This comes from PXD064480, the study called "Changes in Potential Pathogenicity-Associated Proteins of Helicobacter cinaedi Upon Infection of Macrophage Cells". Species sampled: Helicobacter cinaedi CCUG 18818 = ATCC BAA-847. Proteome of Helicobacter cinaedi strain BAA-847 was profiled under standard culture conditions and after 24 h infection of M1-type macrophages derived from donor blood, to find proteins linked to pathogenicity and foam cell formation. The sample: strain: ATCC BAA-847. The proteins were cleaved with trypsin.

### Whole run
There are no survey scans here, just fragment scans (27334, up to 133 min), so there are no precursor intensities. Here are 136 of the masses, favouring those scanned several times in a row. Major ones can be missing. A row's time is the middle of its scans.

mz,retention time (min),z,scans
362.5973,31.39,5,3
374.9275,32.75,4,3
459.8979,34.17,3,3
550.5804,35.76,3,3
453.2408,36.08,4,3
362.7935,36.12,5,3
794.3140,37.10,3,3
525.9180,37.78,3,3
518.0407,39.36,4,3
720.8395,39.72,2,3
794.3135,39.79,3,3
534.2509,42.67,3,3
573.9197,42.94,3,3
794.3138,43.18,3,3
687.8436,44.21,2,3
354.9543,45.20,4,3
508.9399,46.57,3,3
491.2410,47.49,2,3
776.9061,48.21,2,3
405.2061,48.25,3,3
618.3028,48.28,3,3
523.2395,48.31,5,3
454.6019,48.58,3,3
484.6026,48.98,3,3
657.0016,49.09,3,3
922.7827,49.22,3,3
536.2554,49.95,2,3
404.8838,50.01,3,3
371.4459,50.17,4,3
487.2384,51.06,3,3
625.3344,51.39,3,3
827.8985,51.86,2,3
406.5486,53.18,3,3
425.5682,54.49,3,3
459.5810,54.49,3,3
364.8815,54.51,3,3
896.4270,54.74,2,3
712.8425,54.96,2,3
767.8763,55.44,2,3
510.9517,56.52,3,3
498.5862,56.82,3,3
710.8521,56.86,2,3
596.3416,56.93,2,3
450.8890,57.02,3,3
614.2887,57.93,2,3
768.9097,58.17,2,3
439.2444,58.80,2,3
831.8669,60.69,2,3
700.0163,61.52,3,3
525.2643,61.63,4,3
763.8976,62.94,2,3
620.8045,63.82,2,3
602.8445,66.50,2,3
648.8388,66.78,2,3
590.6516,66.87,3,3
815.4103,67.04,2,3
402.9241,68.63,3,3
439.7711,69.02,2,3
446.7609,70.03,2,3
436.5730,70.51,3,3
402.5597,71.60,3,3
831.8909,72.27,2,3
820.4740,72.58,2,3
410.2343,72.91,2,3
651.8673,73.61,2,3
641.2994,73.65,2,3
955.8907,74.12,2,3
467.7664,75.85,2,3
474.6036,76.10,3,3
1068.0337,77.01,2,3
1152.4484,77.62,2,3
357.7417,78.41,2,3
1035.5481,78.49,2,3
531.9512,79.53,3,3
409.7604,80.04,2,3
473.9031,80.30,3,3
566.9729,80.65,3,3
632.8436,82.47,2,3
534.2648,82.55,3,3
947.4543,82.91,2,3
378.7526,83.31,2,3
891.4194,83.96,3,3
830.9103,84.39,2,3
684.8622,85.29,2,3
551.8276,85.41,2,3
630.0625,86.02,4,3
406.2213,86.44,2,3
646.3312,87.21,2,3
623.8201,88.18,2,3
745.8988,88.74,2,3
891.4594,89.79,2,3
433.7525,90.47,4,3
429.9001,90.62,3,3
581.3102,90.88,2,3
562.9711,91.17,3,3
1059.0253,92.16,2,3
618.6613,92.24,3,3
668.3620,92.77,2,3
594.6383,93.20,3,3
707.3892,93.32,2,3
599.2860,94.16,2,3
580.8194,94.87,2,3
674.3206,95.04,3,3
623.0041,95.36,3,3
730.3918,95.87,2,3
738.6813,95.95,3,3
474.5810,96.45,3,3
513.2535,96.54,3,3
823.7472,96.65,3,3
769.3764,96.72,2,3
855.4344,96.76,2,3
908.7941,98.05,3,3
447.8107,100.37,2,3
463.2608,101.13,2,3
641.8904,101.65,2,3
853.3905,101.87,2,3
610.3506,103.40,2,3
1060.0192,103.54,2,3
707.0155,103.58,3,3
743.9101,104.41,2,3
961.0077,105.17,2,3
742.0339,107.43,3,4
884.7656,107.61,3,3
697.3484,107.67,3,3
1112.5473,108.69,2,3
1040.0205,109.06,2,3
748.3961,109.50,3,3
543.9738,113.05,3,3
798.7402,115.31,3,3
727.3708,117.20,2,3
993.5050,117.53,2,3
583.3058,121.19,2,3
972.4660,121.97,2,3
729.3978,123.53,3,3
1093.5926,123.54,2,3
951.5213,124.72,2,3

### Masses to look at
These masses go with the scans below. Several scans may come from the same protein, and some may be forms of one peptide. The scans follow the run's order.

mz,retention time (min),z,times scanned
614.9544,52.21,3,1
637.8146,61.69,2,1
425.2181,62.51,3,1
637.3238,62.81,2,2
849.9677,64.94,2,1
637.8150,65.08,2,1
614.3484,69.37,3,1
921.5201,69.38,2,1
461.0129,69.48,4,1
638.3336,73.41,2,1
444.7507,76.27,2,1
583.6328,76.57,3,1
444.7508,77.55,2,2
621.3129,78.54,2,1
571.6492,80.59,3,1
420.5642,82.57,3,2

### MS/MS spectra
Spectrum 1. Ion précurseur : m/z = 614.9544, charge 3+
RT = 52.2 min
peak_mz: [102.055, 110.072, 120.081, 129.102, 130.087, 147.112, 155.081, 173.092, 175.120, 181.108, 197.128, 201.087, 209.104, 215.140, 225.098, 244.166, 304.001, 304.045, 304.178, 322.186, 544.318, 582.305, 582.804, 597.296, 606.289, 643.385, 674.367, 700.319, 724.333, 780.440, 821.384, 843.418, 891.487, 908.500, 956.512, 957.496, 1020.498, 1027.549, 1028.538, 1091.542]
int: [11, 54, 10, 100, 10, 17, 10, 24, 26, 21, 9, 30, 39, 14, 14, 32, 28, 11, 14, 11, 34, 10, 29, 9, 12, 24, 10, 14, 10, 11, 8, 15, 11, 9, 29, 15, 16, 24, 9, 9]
Top hit: no confident match

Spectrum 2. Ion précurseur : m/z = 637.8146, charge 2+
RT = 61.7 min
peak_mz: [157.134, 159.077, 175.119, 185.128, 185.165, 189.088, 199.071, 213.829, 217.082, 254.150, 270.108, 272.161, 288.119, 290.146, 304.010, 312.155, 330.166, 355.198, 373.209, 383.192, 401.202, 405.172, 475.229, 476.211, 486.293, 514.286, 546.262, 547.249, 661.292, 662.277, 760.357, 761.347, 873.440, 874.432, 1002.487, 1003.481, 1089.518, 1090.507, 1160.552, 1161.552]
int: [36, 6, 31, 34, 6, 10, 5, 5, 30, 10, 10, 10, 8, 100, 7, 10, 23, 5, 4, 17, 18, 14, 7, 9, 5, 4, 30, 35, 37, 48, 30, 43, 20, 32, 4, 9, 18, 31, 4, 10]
Top hit: LASELVDAAN[Deamidated]DR (confidence 99%)
Labelled peaks: y1 +R (175.119); y2 +D (290.146); y3 +N[Deamidated] (405.172); y4 +A (476.211); y5 +A (547.249); y6 +D (662.277); y7 +V (761.347); y8 +L (874.432); y9 +E (1003.481); y10 +S (1090.507); y11 +A (1161.552); b2 +LA (185.128); b3 +S (272.161); b4 +E (401.202); b5 +L (514.286); b3-H2O (254.150); b4-H2O (383.192); a2 (157.134); a4 (373.209); a5 (486.293); AS internal (159.077); SE-CO internal (189.088); SE-H2O internal (199.071); SE internal (217.082); ASE-H2O internal (270.108); ASE internal (288.119); SEL-H2O internal (312.155); SEL internal (330.166)

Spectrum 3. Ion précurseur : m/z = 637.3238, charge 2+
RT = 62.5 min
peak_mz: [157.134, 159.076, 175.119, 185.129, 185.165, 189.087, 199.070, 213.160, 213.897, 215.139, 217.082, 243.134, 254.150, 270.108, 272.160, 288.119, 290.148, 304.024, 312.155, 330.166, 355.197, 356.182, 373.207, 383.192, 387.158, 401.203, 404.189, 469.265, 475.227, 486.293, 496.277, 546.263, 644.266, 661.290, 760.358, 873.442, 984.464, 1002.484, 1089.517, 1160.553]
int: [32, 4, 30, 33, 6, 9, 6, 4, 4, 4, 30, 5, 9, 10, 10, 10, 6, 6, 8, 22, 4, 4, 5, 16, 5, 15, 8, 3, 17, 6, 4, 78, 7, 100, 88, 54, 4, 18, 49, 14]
Relative to scan 2, the neutral mass is about 0.98 Da lighter. Shared peaks include scan 2's b2, b3, b4, y1 and y2. Moved by the same mass: that scan's y3 to 404.189, y4 to 475.227, y5 to 546.263, y6 to 661.290, y7 to 760.358.
Top hit: LASELVDAANDR (confidence 99%)
Labelled peaks: y1 +R (175.119); y2 +D (290.148); y3 +N (404.189); y4 +A (475.227); y5 +A (546.263); y6 +D (661.290); y7 +V (760.358); y8 +L (873.442); y9 +E (1002.484); y10 +S (1089.517); y11 +A (1160.553); b2 +LA (185.129); b3 +S (272.160); b4 +E (401.203); y3-NH3 (387.158); y6-NH3 (644.266); b3-H2O (254.150); b4-H2O (383.192); b5-H2O (496.277); a2 (157.134); a4 (373.207); AS internal (159.076); LV-CO internal (185.165); SE-CO internal (189.087); SE-H2O internal (199.070); LV internal (213.160); EL-CO internal (215.139); SE internal (217.082); EL internal (243.134); ASE-H2O internal (270.108); ASE internal (288.119); SEL-H2O internal (312.155); SEL internal (330.166)

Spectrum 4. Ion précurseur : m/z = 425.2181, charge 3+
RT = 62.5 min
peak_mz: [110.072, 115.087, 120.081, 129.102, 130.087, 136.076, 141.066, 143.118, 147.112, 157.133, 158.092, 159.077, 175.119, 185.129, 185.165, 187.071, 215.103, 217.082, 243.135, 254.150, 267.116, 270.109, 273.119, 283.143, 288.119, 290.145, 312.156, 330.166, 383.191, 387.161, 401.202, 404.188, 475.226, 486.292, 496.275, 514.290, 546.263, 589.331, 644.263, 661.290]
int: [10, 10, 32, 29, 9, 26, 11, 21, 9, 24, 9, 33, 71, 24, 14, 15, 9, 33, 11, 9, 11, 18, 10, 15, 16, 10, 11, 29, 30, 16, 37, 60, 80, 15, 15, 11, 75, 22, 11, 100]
The same neutral mass as scan 3, at another charge and at about the same time. Recurring here: scan 3's b2, b4, y1, y2, y3, y4, y5 and y6.
Top hit: LASELVDAANDR (confidence 99%)
Labelled peaks: y1 +R (175.119); y2 +D (290.145); y3 +N (404.188); y4 +A (475.226); y5 +A (546.263); y6 +D (661.290); b2 +LA (185.129); b4 +SE (401.202); b5 +L (514.290); y1-NH3 (158.092); y2-NH3 (273.119); y3-NH3 (387.161); y6-NH3 (644.263); b3-H2O (254.150); b4-H2O (383.191); b5-H2O (496.275); a2 (157.133); a5 (486.292); AS-H2O internal (141.066); AS internal (159.077); DA internal (187.071); VD internal (215.103); SE internal (217.082); EL internal (243.135); ASE-H2O internal (270.109); ASE internal (288.119); SEL-H2O internal (312.156); SEL internal (330.166)

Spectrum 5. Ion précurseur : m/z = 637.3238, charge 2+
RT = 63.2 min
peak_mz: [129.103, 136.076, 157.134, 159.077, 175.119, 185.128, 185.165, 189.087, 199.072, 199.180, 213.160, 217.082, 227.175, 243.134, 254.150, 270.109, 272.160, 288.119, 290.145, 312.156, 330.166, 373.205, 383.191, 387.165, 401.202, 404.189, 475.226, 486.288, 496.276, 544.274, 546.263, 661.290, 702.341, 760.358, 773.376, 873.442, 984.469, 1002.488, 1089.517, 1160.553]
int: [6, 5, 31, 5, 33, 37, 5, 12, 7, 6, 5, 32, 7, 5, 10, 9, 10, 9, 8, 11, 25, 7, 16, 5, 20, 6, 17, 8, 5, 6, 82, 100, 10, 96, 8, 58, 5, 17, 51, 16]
Same precursor as scan 3. Recurring here: that scan's y4, y5, y6, y7, y8, y9, y10 and y11.
Top hit: LASELVDAANDR (confidence 99%)
Labelled peaks: y1 +R (175.119); y2 +D (290.145); y3 +N (404.189); y4 +A (475.226); y5 +A (546.263); y6 +D (661.290); y7 +V (760.358); y8 +L (873.442); y9 +E (1002.488); y10 +S (1089.517); y11 +A (1160.553); b2 +LA (185.128); b3 +S (272.160); b4 +E (401.202); y3-NH3 (387.165); y9-H2O (984.469); b3-H2O (254.150); b4-H2O (383.191); b5-H2O (496.276); a2 (157.134); a4 (373.205); AS internal (159.077); LV-CO internal (185.165); SE-CO internal (189.087); SE-H2O internal (199.072); LV internal (213.160); SE internal (217.082); EL internal (243.134); ASE-H2O internal (270.109); ASE internal (288.119); SEL-H2O internal (312.156); SEL internal (330.166)

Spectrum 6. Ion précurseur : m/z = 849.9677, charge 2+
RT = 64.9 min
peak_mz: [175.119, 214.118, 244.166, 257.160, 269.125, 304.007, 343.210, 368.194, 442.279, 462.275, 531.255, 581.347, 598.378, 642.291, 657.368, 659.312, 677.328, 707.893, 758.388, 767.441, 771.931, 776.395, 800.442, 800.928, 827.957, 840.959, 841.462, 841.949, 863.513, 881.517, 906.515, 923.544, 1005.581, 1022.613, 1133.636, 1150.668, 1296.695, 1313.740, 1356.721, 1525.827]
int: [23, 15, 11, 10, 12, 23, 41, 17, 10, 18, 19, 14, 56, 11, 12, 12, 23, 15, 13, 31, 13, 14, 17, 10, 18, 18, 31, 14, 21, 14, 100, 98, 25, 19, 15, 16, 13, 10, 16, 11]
Top hit: VGGATYQVPVEVRPAR (confidence 99%)
Labelled peaks: y1 +R (175.119); y3 +PA (343.210); y5 +VR (598.378); y8 +PVE (923.544); y8++ (462.275); y9 +V (1022.613); y10 +Q (1150.668); y11 +Y (1313.740); y11++ (657.368); y12++ +T (707.893); y14++ +GA (771.931); y15++ +G (800.442); b3 +VGG (214.118); b7 (677.328); b8 +V (776.395); b13 (1356.721); y5-NH3 (581.347); y8-NH3 (906.515); y9-NH3 (1005.581); y10-NH3 (1133.636); y11-NH3 (1296.695); y14-NH3 (1525.827); b5-H2O (368.194); b6-H2O (531.255); b7-H2O (659.312); b8-H2O (758.388); p-H2O++ (840.959); p-NH3++ (841.462)

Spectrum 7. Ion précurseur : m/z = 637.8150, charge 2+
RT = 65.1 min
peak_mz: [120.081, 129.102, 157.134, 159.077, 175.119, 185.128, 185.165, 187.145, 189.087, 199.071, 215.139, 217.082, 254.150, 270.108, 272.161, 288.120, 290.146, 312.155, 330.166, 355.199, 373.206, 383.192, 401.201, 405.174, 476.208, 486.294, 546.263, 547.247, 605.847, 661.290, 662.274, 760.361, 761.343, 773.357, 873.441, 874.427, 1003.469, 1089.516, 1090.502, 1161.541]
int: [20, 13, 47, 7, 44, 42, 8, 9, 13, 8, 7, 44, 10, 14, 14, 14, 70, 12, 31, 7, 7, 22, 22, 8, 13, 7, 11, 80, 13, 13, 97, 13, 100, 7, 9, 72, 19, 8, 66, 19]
Same precursor as scan 2, but 3 min later. Recurring here: that scan's y4, y5, y6, y7, y8, y9, y10 and y11.
Top hit: LASELVDAAN[Deamidated]DR (confidence 99%)
Labelled peaks: y1 +R (175.119); y2 +D (290.146); y3 +N[Deamidated] (405.174); y4 +A (476.208); y5 +A (547.247); y6 +D (662.274); y7 +V (761.343); y8 +L (874.427); y9 +E (1003.469); y10 +S (1090.502); y11 +A (1161.541); b2 +LA (185.128); b3 +S (272.161); b4 +E (401.201); b3-H2O (254.150); b4-H2O (383.192); a2 (157.134); a4 (373.206); AS internal (159.077); SE-CO internal (189.087); SE-H2O internal (199.071); SE internal (217.082); ASE-H2O internal (270.108); ASE internal (288.120); SEL-H2O internal (312.155); SEL internal (330.166)

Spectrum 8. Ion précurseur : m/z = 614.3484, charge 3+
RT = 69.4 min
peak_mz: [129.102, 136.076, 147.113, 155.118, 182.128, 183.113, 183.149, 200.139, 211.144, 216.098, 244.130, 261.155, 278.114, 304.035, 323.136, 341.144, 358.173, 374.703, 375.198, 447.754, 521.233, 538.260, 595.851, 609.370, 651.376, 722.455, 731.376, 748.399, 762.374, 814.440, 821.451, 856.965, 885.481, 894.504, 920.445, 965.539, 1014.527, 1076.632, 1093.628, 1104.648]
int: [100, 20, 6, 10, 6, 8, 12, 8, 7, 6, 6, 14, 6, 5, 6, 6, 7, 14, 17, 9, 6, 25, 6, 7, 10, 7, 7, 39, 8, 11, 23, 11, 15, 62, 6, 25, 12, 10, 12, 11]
Top hit: KAPIREILGDPIYNNK (confidence 99%)
Labelled peaks: y1 +K (147.113); y2 +N (261.155); y3 +N (375.198); y4 +Y (538.260); y6 +PI (748.399); y6++ (374.703); y8 +GD (920.445); y14++ (821.451); y15++ +A (856.965); b2 +KA (200.139); b10 (1093.628); b11++ +P (595.851); y1-H2O (129.102); y2-NH3 (244.130); y3-NH3 (358.173); y4-NH3 (521.233); y6-NH3 (731.376); b2-H2O (182.128); b2-NH3 (183.113); PI-CO internal (183.149); PI internal (211.144); YN internal (278.114); PIREI internal (609.370); PIREIL internal (722.455); immonium Y (136.076)

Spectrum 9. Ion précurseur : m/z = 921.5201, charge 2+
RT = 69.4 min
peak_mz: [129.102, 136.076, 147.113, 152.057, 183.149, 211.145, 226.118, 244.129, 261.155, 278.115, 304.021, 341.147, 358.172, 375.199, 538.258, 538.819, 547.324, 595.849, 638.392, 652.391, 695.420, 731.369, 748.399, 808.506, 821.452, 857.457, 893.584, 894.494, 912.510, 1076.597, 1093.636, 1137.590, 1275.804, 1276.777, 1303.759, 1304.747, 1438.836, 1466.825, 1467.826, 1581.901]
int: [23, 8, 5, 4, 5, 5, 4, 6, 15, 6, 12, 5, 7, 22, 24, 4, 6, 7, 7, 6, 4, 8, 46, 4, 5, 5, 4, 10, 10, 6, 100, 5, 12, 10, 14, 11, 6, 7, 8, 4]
Top hit: KAPIREILGDPIYNNK isolated at M+1 (confidence 99%)
Labelled peaks: y1 +K (147.113); y2 +N (261.155); y3 +N (375.199); y4 +Y (538.258); y6 +PI (748.399); y14++ (821.452); b6 (695.420); b7 +I (808.506); b10 +LGD (1093.636); b10++ (547.324); b11++ +P (595.849); b12++ +I (652.391); b13 +Y (1466.825); y1-H2O (129.102); y2-NH3 (244.129); y3-NH3 (358.172); y6-NH3 (731.369); a13 (1438.836); p-NH3++ (912.510); PI-CO internal (183.149); PI internal (211.145); YN internal (278.115); immonium Y (136.076); b13 iso1 (1467.826)

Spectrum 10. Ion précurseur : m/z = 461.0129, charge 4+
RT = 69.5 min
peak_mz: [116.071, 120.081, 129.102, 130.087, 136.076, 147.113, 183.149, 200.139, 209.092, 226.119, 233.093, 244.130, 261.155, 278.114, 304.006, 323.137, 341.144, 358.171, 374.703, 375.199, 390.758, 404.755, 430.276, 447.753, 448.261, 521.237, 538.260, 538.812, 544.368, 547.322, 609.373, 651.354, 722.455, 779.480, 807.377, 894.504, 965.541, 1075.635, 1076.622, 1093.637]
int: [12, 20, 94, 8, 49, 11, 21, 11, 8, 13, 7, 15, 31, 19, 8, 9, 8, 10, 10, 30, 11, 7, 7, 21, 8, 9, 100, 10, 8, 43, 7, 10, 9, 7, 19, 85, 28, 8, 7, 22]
Same neutral mass as scan 8, at another charge and at about the same time. Recurring here: scan 8's b2, b10, y1, y2, y3, y4 and y6++.
Top hit: KAPIREILGDPIYNNK (confidence 99%)
Labelled peaks: y1 +K (147.113); y2 +N (261.155); y3 +N (375.199); y4 +Y (538.260); y6++ +PI (374.703); b2 +KA (200.139); b7++ (404.755); b10 +LGD (1093.637); b10++ (547.322); y1-H2O (129.102); y1-NH3 (130.087); y2-NH3 (244.130); y3-NH3 (358.171); y4-NH3 (521.237); b10-H2O (1075.635); b10-NH3++ (538.812); YN internal (278.114); PIREI internal (609.373); PIREIL internal (722.455); immonium Y (136.076)

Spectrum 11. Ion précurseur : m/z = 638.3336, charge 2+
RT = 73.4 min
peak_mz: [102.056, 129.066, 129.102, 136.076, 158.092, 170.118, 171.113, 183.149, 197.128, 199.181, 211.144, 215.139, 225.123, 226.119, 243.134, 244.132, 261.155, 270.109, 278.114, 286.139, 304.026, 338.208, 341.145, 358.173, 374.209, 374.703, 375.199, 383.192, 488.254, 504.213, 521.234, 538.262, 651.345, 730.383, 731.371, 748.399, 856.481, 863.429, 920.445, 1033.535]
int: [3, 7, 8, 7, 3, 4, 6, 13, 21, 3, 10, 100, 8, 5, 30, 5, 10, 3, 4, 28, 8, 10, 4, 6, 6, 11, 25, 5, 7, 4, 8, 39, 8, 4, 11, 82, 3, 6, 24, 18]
Compared with scan 10, the neutral mass is about 565.37 Da lighter. The peaks in common include scan 10's y2, y3, y4 and y6++.
Top hit: EILGDPIYNNK (confidence 99%)
Labelled peaks: y2 +NK (261.155); y3 +N (375.199); y4 +Y (538.262); y5 +I (651.345); y6 +P (748.399); y6++ (374.703); y7 +D (863.429); y8 +G (920.445); y9 +L (1033.535); b2 +EI (243.134); y1-H2O (129.102); y2-NH3 (244.132); y3-NH3 (358.173); y4-NH3 (521.234); y6-NH3 (731.371); b2-H2O (225.123); b3-H2O (338.208); a1 (102.056); a2 (215.139); LG internal (171.113); PI-CO internal (183.149); PI internal (211.144); GDP internal (270.109); YN internal (278.114); LGD internal (286.139); PIY internal (374.209); LGDP internal (383.192); PIYN internal (488.254); immonium Y (136.076)

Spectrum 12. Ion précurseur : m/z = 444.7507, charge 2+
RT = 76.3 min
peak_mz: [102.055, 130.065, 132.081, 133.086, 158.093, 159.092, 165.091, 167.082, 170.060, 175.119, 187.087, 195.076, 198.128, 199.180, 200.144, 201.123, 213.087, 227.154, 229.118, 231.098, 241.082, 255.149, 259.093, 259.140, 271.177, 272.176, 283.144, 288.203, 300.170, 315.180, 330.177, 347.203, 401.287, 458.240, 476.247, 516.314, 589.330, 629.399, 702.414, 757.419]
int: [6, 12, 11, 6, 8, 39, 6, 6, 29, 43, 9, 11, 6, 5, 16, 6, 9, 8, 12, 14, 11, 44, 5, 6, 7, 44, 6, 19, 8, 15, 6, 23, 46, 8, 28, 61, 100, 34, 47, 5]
Top hit: WLLEATR (confidence 99%)
Labelled peaks: y1 +R (175.119); y3 +AT (347.203); y4 +E (476.247); y5 +L (589.330); y6 +L (702.414); b2 +WL (300.170); y1-NH3 (158.093); y2-NH3 (259.140); y3-NH3 (330.177); y4-H2O (458.240); a2 (272.176); immonium E (102.055); immonium W (159.092)

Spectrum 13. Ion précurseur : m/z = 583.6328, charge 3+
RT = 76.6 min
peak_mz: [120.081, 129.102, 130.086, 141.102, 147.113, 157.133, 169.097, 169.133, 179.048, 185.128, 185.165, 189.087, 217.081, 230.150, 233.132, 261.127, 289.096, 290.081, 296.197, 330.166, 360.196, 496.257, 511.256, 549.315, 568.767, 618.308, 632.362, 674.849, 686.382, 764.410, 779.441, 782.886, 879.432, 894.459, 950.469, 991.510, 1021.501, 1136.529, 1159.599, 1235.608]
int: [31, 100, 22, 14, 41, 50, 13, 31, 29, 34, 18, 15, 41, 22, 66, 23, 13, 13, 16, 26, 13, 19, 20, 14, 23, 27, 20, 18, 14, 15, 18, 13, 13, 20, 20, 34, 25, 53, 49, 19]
Against scan 7, the neutral mass is about 474.26 Da heavier. Recurring here: that scan's b2. Shifted by that mass: scan 7's y2 to 764.410 (y7 here), y3 to 879.432 (y8 here), y4 to 950.469 (y9 here), y5 to 1021.501 (y10 here), y6 to 1136.529 (y11 here).
Top hit: LASELVDAAN[Deamidated]DRGAAFK (confidence 98%)
Labelled peaks: y1 +K (147.113); y7 (764.410); y8 +N[Deamidated] (879.432); y9 +A (950.469); y10 +A (1021.501); y10++ (511.256); y11 +D (1136.529); y11++ (568.767); y12 +V (1235.608); y12++ (618.308); y13++ +L (674.849); y15++ +SE (782.886); b2 +LA (185.128); y1-H2O (129.102); y1-NH3 (130.086); y6-NH3 (632.362); a2 (157.133); SE-CO internal (189.087); SE internal (217.081); SEL internal (330.166); immonium F (120.081)

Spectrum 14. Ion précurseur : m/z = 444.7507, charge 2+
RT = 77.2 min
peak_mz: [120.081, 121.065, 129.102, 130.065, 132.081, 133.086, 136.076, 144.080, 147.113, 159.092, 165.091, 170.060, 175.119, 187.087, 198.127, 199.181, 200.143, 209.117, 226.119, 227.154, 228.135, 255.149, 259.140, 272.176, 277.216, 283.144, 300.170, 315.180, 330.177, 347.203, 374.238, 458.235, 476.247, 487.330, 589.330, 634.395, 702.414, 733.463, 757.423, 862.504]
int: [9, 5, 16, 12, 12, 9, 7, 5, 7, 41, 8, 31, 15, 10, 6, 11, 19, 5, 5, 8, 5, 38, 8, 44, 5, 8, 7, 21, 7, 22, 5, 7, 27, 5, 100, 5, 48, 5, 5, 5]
Same precursor as scan 12. The peaks in common include that scan's b2, y1, y3, y4, y5 and y6.
Top hit: WLLEATR (confidence 99%)
Labelled peaks: y1 +R (175.119); y3 +AT (347.203); y4 +E (476.247); y5 +L (589.330); y6 +L (702.414); b2 +WL (300.170); y2-NH3 (259.140); y3-NH3 (330.177); y4-H2O (458.235); a2 (272.176); immonium W (159.092)
Likely co-fragmented peptide: ILNKEVFINIK, charge 3, m/z 444.27; its peaks: y1 (147.113); y3 (374.238); y5 (634.395); y6 (733.463); y7 (862.504)

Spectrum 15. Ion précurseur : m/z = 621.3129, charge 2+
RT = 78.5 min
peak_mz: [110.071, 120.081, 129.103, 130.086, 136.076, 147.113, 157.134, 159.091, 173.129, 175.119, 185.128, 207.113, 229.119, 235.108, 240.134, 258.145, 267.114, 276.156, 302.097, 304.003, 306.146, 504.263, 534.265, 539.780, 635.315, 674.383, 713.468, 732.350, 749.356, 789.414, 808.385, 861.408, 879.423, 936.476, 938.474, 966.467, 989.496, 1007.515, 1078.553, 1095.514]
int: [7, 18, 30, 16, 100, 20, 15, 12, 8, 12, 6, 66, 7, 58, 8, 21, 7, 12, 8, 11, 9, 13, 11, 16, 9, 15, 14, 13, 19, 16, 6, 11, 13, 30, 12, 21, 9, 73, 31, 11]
Top hit: YAAFDRIEEK (confidence 99%)
Labelled peaks: y1 +K (147.113); y2 +E (276.156); y5 +RIE (674.383); y6 +D (789.414); y7 +F (936.476); y8 +A (1007.515); y8++ (504.263); y9 +A (1078.553); y9++ (539.780); b2 +YA (235.108); b3 +A (306.146); b8 (966.467); b9 +E (1095.514); y1-H2O (129.103); y1-NH3 (130.086); y2-H2O (258.145); a2 (207.113); a8 (938.474); immonium F (120.081); immonium Y (136.076)

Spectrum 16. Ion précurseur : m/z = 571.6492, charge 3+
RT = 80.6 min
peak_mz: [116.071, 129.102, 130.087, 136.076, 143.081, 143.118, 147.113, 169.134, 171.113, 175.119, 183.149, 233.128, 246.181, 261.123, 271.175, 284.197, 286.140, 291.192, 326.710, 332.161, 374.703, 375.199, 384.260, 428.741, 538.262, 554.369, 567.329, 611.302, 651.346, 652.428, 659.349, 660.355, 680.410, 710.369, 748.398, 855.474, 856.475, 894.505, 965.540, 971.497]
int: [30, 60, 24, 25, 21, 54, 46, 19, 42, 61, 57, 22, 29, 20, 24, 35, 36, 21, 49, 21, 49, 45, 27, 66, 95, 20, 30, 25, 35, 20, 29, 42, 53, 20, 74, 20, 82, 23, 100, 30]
Against scan 10, the neutral mass is about 128.10 Da lighter. Recurring here: scan 10's y1, y3, y4 and y6++. Shifted by that mass: that scan's b10 to 965.540 (b9 here).
Top hit: APIREILGDPIYNNK (confidence 99%)
Labelled peaks: y1 +K (147.113); y3 +NN (375.199); y4 +Y (538.262); y5 +I (651.346); y6 +P (748.398); y6++ (374.703); b5 (567.329); b6 +I (680.410); b9 +LGD (965.540); y1-H2O (129.102); y1-NH3 (130.087); y4-NH3++ (261.123); ILG internal (284.197); LGD internal (286.140); immonium Y (136.076)

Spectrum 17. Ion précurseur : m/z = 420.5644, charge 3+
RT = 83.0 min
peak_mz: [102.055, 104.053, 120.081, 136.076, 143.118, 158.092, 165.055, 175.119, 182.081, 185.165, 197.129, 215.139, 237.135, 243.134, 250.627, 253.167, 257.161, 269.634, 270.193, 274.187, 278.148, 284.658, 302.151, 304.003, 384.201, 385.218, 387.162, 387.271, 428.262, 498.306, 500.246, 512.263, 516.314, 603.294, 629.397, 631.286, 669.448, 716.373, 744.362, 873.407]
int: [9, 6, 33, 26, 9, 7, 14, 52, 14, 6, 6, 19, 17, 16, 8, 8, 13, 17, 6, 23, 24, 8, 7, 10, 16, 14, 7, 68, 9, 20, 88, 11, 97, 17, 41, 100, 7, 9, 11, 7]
Top hit: unassigned

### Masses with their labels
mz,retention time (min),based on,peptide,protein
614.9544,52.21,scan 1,unknown,-
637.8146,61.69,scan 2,LASELVDAAN[Deamidated]DR,rpsG
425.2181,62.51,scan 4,LASELVDAANDR,rpsG
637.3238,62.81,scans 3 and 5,LASELVDAANDR,rpsG
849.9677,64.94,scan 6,VGGATYQVPVEVRPAR,rpsG
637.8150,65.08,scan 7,LASELVDAAN[Deamidated]DR,rpsG
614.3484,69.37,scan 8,KAPIREILGDPIYNNK,rpsG
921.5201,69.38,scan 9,KAPIREILGDPIYNNK isolated at M+1,rpsG
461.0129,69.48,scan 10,KAPIREILGDPIYNNK,rpsG
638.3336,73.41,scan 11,EILGDPIYNNK,rpsG
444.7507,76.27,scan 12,WLLEATR,rpsG
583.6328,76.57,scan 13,LASELVDAAN[Deamidated]DRGAAFK,rpsG
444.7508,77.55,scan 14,WLLEATR,rpsG
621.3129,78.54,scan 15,YAAFDRIEEK,rpsG
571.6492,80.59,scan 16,APIREILGDPIYNNK,rpsG
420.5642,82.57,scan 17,unknown,-

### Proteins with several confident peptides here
- Scans 2, 3, 4, 5, 6, 7, 8, 9, 10, 11, 12, 13, 14, 15 and 16: 8 peptides of Small ribosomal subunit protein uS7 (rpsG, A0AAI8MPA9). These scans cover residues 5-20, 43-52, 79-94, 102-108 and 119-135 of its 155 residues.